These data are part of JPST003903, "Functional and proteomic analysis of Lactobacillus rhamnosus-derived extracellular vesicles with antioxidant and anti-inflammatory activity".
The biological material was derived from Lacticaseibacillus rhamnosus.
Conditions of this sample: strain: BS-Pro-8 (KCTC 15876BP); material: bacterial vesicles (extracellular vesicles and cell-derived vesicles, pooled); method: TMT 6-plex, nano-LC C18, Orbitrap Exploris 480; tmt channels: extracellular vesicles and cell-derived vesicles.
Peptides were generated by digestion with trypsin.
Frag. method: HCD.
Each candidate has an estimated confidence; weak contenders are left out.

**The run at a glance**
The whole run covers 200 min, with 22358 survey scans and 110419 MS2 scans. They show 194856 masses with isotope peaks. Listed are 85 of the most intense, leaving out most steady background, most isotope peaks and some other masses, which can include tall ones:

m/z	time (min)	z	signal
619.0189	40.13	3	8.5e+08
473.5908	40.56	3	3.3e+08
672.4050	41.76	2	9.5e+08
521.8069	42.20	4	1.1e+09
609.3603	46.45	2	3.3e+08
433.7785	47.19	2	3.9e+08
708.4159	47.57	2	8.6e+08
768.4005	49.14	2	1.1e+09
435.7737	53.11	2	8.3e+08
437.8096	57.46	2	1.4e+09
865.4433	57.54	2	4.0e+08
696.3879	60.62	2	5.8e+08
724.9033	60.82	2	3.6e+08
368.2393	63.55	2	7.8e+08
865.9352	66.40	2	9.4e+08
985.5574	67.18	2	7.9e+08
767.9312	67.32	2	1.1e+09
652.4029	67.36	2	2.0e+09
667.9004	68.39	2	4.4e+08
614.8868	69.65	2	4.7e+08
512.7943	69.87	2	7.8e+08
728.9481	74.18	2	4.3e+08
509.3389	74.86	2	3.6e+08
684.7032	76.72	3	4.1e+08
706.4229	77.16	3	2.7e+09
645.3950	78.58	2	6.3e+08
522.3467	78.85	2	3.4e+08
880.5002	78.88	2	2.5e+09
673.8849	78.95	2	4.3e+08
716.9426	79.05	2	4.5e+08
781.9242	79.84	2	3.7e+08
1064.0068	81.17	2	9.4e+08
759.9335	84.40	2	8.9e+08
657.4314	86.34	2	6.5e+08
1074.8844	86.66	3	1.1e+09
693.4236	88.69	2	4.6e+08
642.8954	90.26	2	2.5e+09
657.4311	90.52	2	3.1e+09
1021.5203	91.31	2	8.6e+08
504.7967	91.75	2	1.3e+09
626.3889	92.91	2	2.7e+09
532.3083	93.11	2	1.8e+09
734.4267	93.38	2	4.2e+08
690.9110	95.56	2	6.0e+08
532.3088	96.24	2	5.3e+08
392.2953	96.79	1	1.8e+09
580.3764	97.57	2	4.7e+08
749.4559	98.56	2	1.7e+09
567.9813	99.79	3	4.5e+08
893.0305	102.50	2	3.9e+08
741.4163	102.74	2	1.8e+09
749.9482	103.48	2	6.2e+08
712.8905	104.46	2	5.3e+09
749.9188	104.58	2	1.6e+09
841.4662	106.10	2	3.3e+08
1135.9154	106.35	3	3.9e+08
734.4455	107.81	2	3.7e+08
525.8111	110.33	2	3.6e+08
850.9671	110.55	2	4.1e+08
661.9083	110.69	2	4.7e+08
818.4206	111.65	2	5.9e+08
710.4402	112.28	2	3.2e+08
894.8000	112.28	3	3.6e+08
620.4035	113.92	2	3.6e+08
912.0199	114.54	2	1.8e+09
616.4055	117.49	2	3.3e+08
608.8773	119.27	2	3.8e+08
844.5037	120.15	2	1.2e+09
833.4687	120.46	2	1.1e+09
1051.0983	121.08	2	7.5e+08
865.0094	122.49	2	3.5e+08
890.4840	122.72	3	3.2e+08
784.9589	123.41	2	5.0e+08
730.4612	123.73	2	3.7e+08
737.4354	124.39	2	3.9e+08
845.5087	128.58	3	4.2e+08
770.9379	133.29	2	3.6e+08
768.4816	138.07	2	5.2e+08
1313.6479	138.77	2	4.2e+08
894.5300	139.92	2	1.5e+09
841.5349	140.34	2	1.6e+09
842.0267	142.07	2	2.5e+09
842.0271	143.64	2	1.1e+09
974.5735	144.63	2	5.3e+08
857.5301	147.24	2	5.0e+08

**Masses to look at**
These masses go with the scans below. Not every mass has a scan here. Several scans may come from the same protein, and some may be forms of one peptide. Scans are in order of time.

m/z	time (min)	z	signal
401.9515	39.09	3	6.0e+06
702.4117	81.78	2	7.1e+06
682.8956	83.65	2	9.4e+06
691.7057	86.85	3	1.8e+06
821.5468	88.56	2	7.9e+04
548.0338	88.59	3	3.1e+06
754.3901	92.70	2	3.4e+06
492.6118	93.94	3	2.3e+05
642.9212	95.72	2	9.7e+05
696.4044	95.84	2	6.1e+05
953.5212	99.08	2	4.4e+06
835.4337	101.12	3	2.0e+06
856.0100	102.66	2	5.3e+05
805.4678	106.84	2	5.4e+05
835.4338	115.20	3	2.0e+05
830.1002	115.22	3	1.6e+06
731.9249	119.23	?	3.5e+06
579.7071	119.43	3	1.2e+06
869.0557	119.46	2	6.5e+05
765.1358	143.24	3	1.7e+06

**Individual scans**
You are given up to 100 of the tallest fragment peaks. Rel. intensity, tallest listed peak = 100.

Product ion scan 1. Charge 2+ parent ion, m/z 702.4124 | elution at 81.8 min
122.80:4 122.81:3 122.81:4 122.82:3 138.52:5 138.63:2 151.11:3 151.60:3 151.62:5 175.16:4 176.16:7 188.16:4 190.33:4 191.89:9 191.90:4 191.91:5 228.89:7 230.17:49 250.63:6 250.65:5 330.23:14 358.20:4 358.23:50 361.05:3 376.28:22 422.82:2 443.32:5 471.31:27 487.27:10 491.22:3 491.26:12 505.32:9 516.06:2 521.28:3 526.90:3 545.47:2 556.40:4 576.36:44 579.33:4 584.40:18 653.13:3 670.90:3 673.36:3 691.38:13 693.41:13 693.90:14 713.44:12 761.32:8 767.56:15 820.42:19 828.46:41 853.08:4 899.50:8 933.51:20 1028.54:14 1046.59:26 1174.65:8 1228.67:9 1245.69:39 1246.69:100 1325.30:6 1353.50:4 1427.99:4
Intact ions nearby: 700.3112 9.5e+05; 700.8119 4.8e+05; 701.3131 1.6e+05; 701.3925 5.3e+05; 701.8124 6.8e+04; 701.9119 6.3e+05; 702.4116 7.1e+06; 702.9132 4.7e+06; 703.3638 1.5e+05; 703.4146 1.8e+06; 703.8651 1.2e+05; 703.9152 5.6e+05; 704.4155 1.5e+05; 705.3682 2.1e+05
Candidate peptides:
  (+229.16)-QLLEDAEK(+229.16) (confidence 0.99)
Identified fragments: tag ion = 230.17, a1 = 330.23, b1 = 358.23, y1 = 376.28, a2 = 443.32, b2 = 471.31, y2 = 505.32, a3 = 556.40, y3 = 576.36, b3 = 584.40, y4-H2O = 673.36, y4 = 691.38, precursor-H2O++ = 693.41, precursor-NH3++ = 693.90, b4 = 713.44, y5 = 820.42, b5 = 828.46, b6 = 899.50, y6 = 933.51, b7 = 1028.54, y7 = 1046.59

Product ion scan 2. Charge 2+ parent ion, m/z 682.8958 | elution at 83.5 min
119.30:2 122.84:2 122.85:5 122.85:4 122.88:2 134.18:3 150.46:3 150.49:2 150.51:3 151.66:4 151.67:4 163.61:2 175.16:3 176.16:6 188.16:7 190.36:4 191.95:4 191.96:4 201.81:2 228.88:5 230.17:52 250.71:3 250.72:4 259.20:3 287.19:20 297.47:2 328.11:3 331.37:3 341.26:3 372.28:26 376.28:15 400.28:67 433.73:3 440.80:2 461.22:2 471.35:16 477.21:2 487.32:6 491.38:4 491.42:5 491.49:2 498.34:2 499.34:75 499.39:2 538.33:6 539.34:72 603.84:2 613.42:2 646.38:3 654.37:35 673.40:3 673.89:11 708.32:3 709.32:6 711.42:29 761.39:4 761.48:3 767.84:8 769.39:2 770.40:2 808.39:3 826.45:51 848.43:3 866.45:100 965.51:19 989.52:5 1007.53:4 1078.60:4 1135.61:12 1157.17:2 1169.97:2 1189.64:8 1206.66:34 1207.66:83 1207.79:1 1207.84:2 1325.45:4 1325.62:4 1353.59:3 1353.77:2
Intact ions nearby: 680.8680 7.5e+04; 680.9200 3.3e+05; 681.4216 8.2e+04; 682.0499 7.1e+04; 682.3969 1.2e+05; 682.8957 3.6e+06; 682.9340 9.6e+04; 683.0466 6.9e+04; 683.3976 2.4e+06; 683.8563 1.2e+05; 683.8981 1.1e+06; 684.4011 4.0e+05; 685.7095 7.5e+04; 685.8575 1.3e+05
Candidate peptides:
  (+229.16)-GIVPDDYK(+229.16) (confidence 0.99)
Identified fragments: tag ion = 230.17, a1 = 259.20, b1 = 287.19, int PDD = 328.11, a2 = 372.28, y1 = 376.28, b2 = 400.28, y5++ = 433.73, a3 = 471.35, b3 = 499.34, y2 = 539.34, y3 = 654.37, precursor-H2O++ = 673.89, b5 = 711.42, y4 = 769.39, b6 = 826.45, y5-H2O = 848.43, y5 = 866.45, y6 = 965.51, b7 = 989.52, y7 = 1078.60

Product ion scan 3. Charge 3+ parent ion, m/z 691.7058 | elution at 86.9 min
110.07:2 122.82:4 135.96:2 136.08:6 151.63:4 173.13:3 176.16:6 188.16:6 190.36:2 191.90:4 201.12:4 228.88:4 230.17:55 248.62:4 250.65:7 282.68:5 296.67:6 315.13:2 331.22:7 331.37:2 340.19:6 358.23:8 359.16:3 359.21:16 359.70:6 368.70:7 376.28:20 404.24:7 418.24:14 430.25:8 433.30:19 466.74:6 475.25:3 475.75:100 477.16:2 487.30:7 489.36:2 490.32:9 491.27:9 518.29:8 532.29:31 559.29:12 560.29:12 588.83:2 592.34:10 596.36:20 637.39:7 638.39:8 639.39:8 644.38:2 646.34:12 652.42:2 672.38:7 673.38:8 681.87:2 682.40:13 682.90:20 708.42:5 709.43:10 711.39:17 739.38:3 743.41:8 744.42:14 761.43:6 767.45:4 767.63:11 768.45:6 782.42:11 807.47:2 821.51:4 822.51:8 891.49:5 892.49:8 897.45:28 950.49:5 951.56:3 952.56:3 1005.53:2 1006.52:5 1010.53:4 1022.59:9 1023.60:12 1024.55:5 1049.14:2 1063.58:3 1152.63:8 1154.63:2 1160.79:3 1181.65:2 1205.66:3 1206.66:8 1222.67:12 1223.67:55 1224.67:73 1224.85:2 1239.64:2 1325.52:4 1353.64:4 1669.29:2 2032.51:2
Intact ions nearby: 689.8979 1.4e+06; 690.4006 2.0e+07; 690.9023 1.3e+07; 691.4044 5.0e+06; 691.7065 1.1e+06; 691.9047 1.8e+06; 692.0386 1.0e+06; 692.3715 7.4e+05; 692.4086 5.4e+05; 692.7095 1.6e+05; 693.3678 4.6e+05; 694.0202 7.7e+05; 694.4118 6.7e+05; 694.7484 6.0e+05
Candidate peptides:
  (+229.16)-QPHSGVDLIDADYGK(+229.16) (confidence 0.99)
Identified fragments: immonium H = 110.07, immonium Y = 136.08, tag ion = 230.17, b3++ = 296.67, b4++ = 340.19, b1 = 358.23, int SGVD = 359.16, b5-H2O++ = 359.70, b5++ = 368.70, y1 = 376.28, b6++ = 418.24, y2 = 433.30, b7-H2O++ = 466.74, b7++ = 475.75, b8++ = 532.29, b9++ = 588.83, b3 = 592.34, y3 = 596.36, b10++ = 646.34, b11++ = 681.87, y4 = 711.39, b12++ = 739.38, y5 = 782.42, y6 = 897.45, b7 = 950.49, y7 = 1010.53, b8 = 1063.58
Looks chimeric with: (+229.16)-EAELAFNK(+229.16) (2+), giving b2 = 430.25, y2 = 490.32, b3 = 559.29, y3 = 637.39, b4 = 672.38, y4 = 708.42, b5 = 743.41, y5 = 821.51

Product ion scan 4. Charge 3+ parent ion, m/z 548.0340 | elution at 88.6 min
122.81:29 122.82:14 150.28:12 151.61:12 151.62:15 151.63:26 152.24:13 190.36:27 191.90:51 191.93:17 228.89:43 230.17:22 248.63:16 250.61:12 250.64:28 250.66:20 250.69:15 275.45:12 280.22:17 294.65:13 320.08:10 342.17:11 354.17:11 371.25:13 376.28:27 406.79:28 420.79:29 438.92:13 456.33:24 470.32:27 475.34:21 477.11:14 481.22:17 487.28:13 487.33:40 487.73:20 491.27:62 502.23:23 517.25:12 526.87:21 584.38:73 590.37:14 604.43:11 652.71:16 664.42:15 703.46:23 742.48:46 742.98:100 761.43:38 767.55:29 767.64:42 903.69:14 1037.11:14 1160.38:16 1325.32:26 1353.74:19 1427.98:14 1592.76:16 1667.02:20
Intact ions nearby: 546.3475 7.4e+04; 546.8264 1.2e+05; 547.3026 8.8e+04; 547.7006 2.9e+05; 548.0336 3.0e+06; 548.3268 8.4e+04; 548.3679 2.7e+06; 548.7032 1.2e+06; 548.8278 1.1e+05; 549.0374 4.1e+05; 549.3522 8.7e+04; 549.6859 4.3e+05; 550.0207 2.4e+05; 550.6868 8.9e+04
Candidate peptides:
  (+229.16)-K(+229.16)GPVVIDVK(+229.16) (confidence 0.99)
Identified fragments: tag ion = 230.17, b3++ = 371.25, y1 = 376.28, b4++ = 420.79, b5++ = 470.32, y2 = 475.34, b6++ = 526.87, b7++ = 584.38, y3 = 590.37, y4 = 703.46

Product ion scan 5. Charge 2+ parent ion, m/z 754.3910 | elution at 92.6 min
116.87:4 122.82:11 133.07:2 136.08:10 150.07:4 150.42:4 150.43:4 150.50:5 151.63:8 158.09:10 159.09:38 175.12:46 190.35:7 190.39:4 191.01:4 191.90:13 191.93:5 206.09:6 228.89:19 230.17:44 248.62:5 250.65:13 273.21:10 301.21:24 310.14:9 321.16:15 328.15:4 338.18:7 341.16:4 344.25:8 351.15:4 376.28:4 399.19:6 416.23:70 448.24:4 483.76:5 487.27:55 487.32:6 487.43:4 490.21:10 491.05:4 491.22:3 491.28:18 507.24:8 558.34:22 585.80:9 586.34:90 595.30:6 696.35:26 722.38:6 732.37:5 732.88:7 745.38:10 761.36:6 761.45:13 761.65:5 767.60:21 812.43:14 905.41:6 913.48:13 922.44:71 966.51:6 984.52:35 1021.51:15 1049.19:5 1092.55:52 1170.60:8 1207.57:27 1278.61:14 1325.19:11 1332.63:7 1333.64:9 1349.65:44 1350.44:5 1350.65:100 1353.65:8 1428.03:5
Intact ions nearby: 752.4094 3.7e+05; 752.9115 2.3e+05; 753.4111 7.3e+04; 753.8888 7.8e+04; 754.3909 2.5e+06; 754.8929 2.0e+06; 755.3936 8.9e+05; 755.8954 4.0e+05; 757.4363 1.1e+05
Candidate peptides:
  (+229.16)-ADAVPETAWYR (confidence 0.99)
Identified fragments: immonium Y = 136.08, y1-NH3 = 158.09, immonium W = 159.09, y1 = 175.12, tag ion = 230.17, a1 = 273.21, b1 = 301.21, int PET-H2O = 310.14, y2-NH3 = 321.16, int PET = 328.15, y2 = 338.18, int PETA = 399.19, b2 = 416.23, b3 = 487.27, y3-NH3 = 507.24, a4 = 558.34, b4 = 586.34, y4 = 595.30, y5 = 696.35, precursor-H2O++ = 745.38, b6 = 812.43, y7-NH3 = 905.41, b7 = 913.48, y7 = 922.44, b8-H2O = 966.51, b8 = 984.52, y8 = 1021.51, y9 = 1092.55, b9 = 1170.60, y10 = 1207.57

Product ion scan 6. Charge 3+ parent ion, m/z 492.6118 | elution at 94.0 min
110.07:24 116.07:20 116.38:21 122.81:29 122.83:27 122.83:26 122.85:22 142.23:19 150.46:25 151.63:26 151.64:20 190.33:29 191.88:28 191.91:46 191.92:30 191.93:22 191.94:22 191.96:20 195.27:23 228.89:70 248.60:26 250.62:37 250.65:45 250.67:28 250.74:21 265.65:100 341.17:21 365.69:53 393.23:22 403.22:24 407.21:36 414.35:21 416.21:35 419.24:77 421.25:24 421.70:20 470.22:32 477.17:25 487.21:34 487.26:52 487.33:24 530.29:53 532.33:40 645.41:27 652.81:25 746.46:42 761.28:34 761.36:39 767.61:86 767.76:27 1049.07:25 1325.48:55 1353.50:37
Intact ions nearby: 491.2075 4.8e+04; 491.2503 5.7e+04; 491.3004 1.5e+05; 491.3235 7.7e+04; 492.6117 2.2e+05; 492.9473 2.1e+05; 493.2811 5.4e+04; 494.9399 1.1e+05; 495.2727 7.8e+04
Candidate peptides:
  (+229.16)-YHAETLIPFR (confidence 0.99)
Identified fragments: immonium H = 110.07, b2++ = 265.65, b4++ = 365.69, b1 = 393.23, b5-H2O++ = 407.21, b5++ = 416.21, y3 = 419.24, b2 = 530.29, y4 = 532.33, y5 = 645.41, y6 = 746.46

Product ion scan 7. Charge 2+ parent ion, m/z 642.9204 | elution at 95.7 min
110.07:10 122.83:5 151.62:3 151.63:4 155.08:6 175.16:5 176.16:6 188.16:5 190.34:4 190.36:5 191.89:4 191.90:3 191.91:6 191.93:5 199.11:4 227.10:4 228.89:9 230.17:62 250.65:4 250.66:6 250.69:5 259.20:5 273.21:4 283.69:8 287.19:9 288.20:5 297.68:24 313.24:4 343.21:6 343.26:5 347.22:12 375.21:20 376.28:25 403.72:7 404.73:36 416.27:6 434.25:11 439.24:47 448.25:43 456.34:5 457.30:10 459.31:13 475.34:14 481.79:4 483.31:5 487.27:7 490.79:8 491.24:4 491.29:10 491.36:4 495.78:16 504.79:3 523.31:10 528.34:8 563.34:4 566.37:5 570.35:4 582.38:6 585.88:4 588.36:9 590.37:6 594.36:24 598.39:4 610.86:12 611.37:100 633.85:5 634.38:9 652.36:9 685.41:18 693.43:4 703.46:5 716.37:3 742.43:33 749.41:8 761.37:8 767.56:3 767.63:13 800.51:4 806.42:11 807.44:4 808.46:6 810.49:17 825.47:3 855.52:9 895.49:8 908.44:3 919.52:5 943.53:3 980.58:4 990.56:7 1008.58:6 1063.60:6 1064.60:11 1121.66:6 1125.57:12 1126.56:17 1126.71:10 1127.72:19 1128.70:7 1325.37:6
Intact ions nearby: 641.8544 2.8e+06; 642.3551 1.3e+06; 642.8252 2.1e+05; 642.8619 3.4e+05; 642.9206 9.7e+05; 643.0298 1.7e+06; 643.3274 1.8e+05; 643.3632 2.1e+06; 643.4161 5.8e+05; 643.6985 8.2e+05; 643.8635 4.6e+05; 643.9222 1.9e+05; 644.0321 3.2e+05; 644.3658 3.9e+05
Compared with scan 4, the neutral mass is about 357.25 Da lighter. The peaks in common include scan 4's y1, y2, y3 and y4.
Candidate peptides:
  (+229.16)-GPVVIDVK(+229.16) (confidence 0.90)
Identified fragments: tag ion = 230.17, a1 = 259.20, b1 = 287.19, y1 = 376.28, y2 = 475.34, b3 = 483.31, b4 = 582.38, y3 = 590.37, y4 = 703.46, b6 = 810.49

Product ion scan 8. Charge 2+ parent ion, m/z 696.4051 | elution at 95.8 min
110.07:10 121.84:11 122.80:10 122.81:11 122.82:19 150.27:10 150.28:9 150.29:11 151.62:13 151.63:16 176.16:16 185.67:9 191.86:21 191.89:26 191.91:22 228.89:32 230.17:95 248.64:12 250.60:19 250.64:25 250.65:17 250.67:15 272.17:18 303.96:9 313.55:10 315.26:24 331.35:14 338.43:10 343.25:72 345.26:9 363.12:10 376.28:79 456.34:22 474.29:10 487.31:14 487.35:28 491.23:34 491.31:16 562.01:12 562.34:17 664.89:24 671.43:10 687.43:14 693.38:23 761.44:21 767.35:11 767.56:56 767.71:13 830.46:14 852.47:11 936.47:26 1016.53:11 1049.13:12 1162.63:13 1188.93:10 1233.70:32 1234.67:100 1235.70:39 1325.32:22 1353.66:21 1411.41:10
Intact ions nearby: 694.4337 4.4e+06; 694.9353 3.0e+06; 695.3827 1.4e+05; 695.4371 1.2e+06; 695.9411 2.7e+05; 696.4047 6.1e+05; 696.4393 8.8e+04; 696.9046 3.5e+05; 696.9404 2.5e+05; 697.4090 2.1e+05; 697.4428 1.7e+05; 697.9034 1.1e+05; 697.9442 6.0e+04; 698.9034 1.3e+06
Candidate peptides:
  (+229.16)-LINEMADK(+229.16) (confidence 0.99)
Identified fragments: tag ion = 230.17, a1 = 315.26, b1 = 343.25, y1 = 376.28, b2 = 456.34, y2 = 491.31, y3 = 562.34, y4 = 693.38, b5 = 830.46, y6 = 936.47, b7 = 1016.53

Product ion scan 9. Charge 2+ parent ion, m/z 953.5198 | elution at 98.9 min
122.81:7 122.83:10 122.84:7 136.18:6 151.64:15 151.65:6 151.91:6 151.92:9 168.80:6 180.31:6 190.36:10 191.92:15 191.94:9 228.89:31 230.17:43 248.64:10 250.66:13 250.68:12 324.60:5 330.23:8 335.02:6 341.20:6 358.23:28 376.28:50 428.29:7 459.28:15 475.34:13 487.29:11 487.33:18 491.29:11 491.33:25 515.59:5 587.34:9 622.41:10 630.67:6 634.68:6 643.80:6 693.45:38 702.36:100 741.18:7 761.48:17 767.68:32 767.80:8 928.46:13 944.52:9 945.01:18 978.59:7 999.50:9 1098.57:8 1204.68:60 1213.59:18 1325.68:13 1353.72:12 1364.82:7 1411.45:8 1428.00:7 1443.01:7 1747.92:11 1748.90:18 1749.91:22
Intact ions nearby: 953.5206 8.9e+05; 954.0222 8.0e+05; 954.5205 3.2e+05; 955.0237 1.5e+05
Candidate peptides:
  (+229.16)-QTQDPEAVDAFVK(+229.16) (confidence 0.99)
Identified fragments: tag ion = 230.17, a1 = 330.23, b1 = 358.23, y1 = 376.28, b2 = 459.28, y2 = 475.34, b3 = 587.34, y3 = 622.41, y4 = 693.45, b4 = 702.36, b6 = 928.46, precursor-H2O++ = 944.52, precursor-NH3++ = 945.01, y7 = 978.59, b7 = 999.50, b8 = 1098.57, y9 = 1204.68, b9 = 1213.59

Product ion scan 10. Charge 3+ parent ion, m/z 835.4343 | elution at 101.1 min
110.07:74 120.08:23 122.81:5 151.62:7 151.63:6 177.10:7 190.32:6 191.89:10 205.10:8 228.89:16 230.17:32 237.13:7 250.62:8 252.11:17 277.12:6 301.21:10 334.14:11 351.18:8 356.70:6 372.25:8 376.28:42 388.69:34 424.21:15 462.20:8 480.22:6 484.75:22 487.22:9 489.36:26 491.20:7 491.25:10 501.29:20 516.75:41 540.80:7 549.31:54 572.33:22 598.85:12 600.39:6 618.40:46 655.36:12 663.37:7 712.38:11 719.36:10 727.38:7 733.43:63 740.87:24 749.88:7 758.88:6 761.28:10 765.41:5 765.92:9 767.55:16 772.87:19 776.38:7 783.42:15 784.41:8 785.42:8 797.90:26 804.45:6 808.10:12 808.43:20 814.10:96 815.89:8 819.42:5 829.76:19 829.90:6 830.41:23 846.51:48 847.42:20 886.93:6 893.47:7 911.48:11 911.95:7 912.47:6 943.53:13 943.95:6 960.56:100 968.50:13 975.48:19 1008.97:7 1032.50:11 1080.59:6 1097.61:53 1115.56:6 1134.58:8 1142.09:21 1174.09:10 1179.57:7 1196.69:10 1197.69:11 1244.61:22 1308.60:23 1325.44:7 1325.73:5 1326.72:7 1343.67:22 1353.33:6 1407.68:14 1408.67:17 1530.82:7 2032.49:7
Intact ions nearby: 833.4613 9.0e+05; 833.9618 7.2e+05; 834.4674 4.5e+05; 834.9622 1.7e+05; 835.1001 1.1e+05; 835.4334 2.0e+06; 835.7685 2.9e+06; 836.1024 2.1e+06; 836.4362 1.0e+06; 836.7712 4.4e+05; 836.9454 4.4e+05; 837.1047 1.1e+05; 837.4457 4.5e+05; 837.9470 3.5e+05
Candidate peptides:
  (+229.16)-AAEAM(+15.99)GAQGFEVHNLDELK(+229.16) (confidence 0.99)
Identified fragments: immonium H = 110.07, immonium F = 120.08, int GF-CO = 177.10, int GF = 205.10, tag ion = 230.17, int VH = 237.13, int HN = 252.11, int FE = 277.12, b1 = 301.21, int GFE = 334.14, int VHN = 351.18, b2 = 372.25, y1 = 376.28, int QGFE = 462.20, int EVHN = 480.22, y2 = 489.36, b3 = 501.29, y7-NH3++ = 540.80, y7++ = 549.31, b4 = 572.33, y8++ = 598.85, y3-H2O = 600.39, y3 = 618.40, b5-CH4SO = 655.36, y9++ = 663.37, b6-CH4SO = 712.38, b5 = 719.36, y4 = 733.43, y11++ = 765.41, y11++ iso1 = 765.92, b13++ = 772.87, b6 = 776.38, b7-CH4SO = 783.42, precursor-CH4SO+++ = 814.10, a7 = 819.42, precursor-NH3+++ = 829.76, b14++ = 829.90, y5 = 846.51, b7 = 847.42, y14++ = 893.47, b8-CH4SO = 911.48, y6-NH3 = 943.53, b16++ = 943.95, y6 = 960.56, b9-CH4SO = 968.50, b8 = 975.48, b9 = 1032.50, y7-NH3 = 1080.59, y7 = 1097.61, b10-CH4SO = 1115.56, b10 = 1179.57, y8 = 1196.69, y8 iso1 = 1197.69, b11-CH4SO = 1244.61, b11 = 1308.60, y9 = 1325.73, b12-CH4SO = 1343.67, b12 = 1407.68, b12 iso1 = 1408.67

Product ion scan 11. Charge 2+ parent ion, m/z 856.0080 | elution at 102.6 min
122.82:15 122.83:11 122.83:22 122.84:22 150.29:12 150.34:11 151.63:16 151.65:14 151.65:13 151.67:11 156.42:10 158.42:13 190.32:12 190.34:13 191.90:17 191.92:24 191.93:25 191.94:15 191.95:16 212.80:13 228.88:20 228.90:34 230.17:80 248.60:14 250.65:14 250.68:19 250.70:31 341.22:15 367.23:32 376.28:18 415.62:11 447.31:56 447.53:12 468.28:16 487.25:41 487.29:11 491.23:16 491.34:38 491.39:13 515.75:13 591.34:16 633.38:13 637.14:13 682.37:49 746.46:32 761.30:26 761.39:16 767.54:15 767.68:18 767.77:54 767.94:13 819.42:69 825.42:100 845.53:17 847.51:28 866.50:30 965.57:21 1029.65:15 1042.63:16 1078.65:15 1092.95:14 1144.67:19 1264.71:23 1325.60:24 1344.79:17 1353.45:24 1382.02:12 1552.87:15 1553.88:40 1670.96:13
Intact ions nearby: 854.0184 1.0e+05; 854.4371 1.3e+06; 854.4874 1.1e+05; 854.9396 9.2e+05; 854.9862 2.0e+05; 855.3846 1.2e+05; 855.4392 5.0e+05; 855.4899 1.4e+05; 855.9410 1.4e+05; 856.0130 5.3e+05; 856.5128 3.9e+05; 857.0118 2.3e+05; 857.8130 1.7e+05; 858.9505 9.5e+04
Candidate peptides:
  (+229.16)-HTVDLAVLADAK(+229.16) (confidence 0.99)
Identified fragments: tag ion = 230.17, b1 = 367.23, y1 = 376.28, y2 = 447.31, b2 = 468.28, y4 = 633.38, b4 = 682.37, y5 = 746.46, y6 = 845.53, precursor-NH3++ = 847.51, b6 = 866.50, b7 = 965.57, y8 = 1029.65, b8 = 1078.65, y9 = 1144.67, b10 = 1264.71, y11 = 1344.79

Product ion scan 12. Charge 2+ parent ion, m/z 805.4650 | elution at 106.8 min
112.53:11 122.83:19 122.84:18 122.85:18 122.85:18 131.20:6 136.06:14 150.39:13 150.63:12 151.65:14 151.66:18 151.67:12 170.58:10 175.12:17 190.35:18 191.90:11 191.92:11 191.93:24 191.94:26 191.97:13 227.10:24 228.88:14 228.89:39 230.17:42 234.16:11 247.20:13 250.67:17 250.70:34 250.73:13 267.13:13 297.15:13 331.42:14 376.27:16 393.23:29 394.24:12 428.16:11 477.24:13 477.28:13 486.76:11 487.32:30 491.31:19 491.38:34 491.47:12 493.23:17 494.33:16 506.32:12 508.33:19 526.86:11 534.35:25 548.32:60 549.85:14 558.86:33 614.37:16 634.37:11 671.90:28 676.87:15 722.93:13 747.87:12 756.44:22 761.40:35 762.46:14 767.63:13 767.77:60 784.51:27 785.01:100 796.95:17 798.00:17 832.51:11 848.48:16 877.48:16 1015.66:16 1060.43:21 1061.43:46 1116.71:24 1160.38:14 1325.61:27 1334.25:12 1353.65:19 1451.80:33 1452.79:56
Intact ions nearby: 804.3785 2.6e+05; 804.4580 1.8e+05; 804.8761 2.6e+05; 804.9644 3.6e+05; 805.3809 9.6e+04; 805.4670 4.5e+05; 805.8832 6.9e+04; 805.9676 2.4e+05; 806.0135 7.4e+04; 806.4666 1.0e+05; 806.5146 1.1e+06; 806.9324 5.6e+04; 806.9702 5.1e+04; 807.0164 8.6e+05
Candidate peptides:
  (+229.16)-YIQVDIDASK(+229.16) (confidence 0.90)
Identified fragments: tag ion = 230.17, y1 = 376.27, b1 = 393.23, b2 = 506.32, y3 = 534.35, b3 = 634.37, y5 = 762.46, precursor-NH3++ = 796.95, b5 = 848.48, y6 = 877.48

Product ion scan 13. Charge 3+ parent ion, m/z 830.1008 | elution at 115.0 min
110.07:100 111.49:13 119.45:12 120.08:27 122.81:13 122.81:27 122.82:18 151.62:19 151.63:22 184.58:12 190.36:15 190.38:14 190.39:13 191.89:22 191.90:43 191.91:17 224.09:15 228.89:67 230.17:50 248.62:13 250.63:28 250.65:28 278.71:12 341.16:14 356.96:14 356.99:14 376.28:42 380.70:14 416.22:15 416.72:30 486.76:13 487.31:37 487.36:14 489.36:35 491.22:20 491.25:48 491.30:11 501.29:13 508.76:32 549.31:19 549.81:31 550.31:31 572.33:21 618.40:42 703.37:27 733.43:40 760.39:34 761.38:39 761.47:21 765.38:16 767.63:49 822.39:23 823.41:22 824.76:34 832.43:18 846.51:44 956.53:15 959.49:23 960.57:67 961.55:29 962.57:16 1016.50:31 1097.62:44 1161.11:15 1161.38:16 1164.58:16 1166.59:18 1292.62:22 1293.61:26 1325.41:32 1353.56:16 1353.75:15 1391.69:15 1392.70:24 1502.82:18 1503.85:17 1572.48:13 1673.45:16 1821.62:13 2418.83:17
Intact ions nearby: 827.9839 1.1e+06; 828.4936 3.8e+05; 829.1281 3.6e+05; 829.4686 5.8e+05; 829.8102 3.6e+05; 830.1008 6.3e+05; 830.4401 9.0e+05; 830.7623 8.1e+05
Compared with scan 10, this peptide measures about 16.00 Da lighter. Recurring here: scan 10's y1, y2, y3, y4, y5, y6, y7 and y7++. Moved by the same mass: that scan's b5 to 703.37, b6 to 760.39, b8 to 959.49, b9 to 1016.50, b11 to 1292.62.
Candidate peptides:
  (+229.16)-AAEAMGAQGFEVHNLDELK(+229.16) (confidence 0.99)
Identified fragments: immonium H = 110.07, immonium F = 120.08, tag ion = 230.17, y1 = 376.28, y2 = 489.36, b3 = 501.29, y7++ = 549.31, b4 = 572.33, y3 = 618.40, b5 = 703.37, y4 = 733.43, b6 = 760.39, y5 = 846.51, b8 = 959.49, y6 = 960.57, b9 = 1016.50, y7 = 1097.62, b11 = 1292.62, b11 iso1 = 1293.61, b12 = 1391.69, b12 iso1 = 1392.70

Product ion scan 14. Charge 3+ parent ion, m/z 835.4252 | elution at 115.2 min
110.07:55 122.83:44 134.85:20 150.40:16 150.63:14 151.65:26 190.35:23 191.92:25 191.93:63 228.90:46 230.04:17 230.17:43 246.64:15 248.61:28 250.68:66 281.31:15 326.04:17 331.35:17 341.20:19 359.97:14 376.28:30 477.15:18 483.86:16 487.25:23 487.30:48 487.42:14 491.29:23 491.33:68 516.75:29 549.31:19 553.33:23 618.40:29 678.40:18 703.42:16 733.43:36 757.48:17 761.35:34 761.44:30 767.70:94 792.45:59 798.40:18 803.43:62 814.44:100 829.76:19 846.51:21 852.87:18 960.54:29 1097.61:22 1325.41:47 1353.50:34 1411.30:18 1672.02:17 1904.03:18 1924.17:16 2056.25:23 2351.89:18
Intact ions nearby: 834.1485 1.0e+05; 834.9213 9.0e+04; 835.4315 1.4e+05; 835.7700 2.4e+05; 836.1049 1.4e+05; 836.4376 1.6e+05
The same precursor as scan 10, but 14 min later. Shared peaks include that scan's y1, y3, y4, y5, y6, y7 and y7++.
Candidate peptides:
  (+229.16)-AAEAM(+15.99)GAQGFEVHNLDELK(+229.16) (confidence 0.60)
Identified fragments: immonium H = 110.07, tag ion = 230.17, y1 = 376.28, y7++ = 549.31, y3 = 618.40, y4 = 733.43, precursor-NH3+++ = 829.76, y5 = 846.51, y6 = 960.54, y7 = 1097.61

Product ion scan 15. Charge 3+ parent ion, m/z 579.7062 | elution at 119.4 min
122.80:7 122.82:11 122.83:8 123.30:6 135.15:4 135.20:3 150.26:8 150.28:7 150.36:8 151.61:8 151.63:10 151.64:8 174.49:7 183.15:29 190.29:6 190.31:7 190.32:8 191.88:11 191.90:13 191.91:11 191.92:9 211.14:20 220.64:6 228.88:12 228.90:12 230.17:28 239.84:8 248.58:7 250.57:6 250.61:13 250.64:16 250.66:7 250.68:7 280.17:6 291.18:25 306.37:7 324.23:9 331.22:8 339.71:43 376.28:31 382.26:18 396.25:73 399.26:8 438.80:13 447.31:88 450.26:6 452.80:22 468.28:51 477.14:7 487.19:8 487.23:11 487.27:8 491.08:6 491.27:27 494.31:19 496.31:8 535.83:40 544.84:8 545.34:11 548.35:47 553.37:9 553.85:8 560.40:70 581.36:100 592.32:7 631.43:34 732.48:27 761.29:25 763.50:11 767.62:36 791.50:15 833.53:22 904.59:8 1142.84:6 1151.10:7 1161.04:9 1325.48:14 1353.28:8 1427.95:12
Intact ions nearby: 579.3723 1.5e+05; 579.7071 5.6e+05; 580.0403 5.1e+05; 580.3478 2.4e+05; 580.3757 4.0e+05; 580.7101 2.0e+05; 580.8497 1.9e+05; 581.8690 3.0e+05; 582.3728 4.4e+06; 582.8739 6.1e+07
Candidate peptides:
  (+229.16)-THIPIITTALAK(+229.16) (confidence 0.99)
Identified fragments: int IP-CO = 183.15, int IP = 211.14, tag ion = 230.17, b3++ = 291.18, int IPI = 324.23, b1 = 331.22, b4++ = 339.71, y1 = 376.28, b5++ = 396.25, y2 = 447.31, b2-H2O = 450.26, b6++ = 452.80, b2 = 468.28, b7-H2O++ = 494.31, b8-H2O++ = 544.84, b8-H2O++ iso1 = 545.34, a3 = 553.37, b8++ = 553.85, y3 = 560.40, b3 = 581.36, y4 = 631.43, y5 = 732.48, a5 = 763.50, b5 = 791.50, y6 = 833.53, b6 = 904.59

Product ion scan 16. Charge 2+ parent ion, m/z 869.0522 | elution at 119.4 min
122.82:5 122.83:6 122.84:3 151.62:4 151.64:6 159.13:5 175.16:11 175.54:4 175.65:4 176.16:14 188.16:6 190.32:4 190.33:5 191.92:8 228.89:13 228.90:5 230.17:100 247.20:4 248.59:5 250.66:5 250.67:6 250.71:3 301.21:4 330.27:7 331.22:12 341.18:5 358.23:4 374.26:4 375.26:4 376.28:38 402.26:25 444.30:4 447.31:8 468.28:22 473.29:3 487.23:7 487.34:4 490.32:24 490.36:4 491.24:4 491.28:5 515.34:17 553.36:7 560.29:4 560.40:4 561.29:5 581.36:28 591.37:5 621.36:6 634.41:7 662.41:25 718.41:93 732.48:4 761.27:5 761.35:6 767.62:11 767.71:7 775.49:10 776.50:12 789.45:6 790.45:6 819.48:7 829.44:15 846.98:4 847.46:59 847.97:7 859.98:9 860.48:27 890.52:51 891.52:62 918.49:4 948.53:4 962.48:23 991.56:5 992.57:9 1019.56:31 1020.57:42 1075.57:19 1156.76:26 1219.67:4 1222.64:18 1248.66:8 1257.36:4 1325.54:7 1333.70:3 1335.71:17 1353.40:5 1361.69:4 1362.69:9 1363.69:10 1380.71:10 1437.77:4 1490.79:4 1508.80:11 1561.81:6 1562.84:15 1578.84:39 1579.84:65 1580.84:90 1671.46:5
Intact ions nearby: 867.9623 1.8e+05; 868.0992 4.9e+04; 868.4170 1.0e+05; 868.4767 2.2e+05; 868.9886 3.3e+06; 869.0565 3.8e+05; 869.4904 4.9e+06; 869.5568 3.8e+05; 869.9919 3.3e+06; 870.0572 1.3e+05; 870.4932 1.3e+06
Same neutral mass as scan 15, in a different charge state and at about the same time. The peaks in common include that scan's b1, b2, b3, y1, y2, y3 and y5.
Candidate peptides:
  (+229.16)-THIPIITTALAK(+229.16) (confidence 0.90)
Identified fragments: tag ion = 230.17, b1 = 331.22, y1 = 376.28, y2 = 447.31, b2 = 468.28, a3 = 553.36, y3 = 560.40, b3 = 581.36, y5 = 732.48, y9 = 1156.76

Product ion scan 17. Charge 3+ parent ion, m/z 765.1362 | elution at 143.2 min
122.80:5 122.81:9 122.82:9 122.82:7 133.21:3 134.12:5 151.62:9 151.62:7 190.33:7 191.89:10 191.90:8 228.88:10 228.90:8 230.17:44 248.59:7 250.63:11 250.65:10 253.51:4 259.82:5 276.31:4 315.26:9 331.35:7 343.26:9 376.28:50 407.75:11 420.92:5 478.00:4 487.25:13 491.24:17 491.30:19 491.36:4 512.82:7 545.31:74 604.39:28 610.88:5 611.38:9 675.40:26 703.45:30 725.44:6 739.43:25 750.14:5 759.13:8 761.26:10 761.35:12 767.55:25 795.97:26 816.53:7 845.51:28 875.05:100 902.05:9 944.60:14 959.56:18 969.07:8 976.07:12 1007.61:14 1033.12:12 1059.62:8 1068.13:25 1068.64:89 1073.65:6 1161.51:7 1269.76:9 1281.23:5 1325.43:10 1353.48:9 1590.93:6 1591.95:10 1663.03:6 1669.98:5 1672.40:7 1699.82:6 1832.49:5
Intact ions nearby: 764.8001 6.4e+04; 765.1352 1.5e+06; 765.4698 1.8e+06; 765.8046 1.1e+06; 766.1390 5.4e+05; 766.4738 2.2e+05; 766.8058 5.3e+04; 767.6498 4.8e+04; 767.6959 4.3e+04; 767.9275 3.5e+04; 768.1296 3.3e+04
Candidate peptides:
  (+229.16)-ISDLRPIPVEQLVLDK(+229.16) (confidence 0.99)
Identified fragments: tag ion = 230.17, a1 = 315.26, b1 = 343.26, y1 = 376.28, b5++ = 407.75, y2 = 491.30, b7++ = 512.82, b3 = 545.31, y3 = 604.39, b9++ = 610.88, b10++ = 675.40, y4 = 703.45, b11++ = 739.43, precursor-H2O+++ = 759.13, b12++ = 795.97, y5 = 816.53, b13++ = 845.51, y13++ = 875.05, b14++ = 902.05, y6 = 944.60, b15++ = 959.56, y15++ = 976.07, b7-NH3 = 1007.61, y9 = 1269.76, b12 = 1590.93, b12 iso1 = 1591.95

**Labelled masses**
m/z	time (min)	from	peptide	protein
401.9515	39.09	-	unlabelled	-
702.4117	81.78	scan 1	(+229.16)-QLLEDAEK(+229.16)	spxB
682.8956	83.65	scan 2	(+229.16)-GIVPDDYK(+229.16)	spxB
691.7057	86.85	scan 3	(+229.16)-QPHSGVDLIDADYGK(+229.16)	spxB
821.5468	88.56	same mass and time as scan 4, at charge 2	(+229.16)-K(+229.16)GPVVIDVK(+229.16)	spxB
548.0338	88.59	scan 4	(+229.16)-K(+229.16)GPVVIDVK(+229.16)	spxB
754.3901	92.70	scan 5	(+229.16)-ADAVPETAWYR	spxB
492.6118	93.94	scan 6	(+229.16)-YHAETLIPFR	spxB
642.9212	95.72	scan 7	(+229.16)-GPVVIDVK(+229.16)	spxB
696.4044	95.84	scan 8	(+229.16)-LINEMADK(+229.16)	spxB
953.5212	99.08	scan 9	(+229.16)-QTQDPEAVDAFVK(+229.16)	spxB
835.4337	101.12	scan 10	(+229.16)-AAEAM(+15.99)GAQGFEVHNLDELK(+229.16)	spxB
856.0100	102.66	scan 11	(+229.16)-HTVDLAVLADAK(+229.16)	spxB
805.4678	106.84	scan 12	(+229.16)-YIQVDIDASK(+229.16)	spxB
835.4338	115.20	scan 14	(+229.16)-AAEAM(+15.99)GAQGFEVHNLDELK(+229.16) (uncertain)	spxB, if the peptide is right
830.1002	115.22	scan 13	(+229.16)-AAEAMGAQGFEVHNLDELK(+229.16)	spxB
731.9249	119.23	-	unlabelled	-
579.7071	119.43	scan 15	(+229.16)-THIPIITTALAK(+229.16)	spxB
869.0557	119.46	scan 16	(+229.16)-THIPIITTALAK(+229.16)	spxB
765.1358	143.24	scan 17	(+229.16)-ISDLRPIPVEQLVLDK(+229.16)	spxB

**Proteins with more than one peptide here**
- Scans 1, 2, 3, 4, 5, 6, 7, 8, 9, 10, 11, 12, 13, 15, 16 and 17: 14 peptides of Pyruvate oxidase (spxB, A0A508Z1H3). These scans cover residues 230-249, 293-302, 307-318, 328-338, 370-377, 480-513, 523-560 and 562-579 of its 584 residues. Scan 14 may belong here too.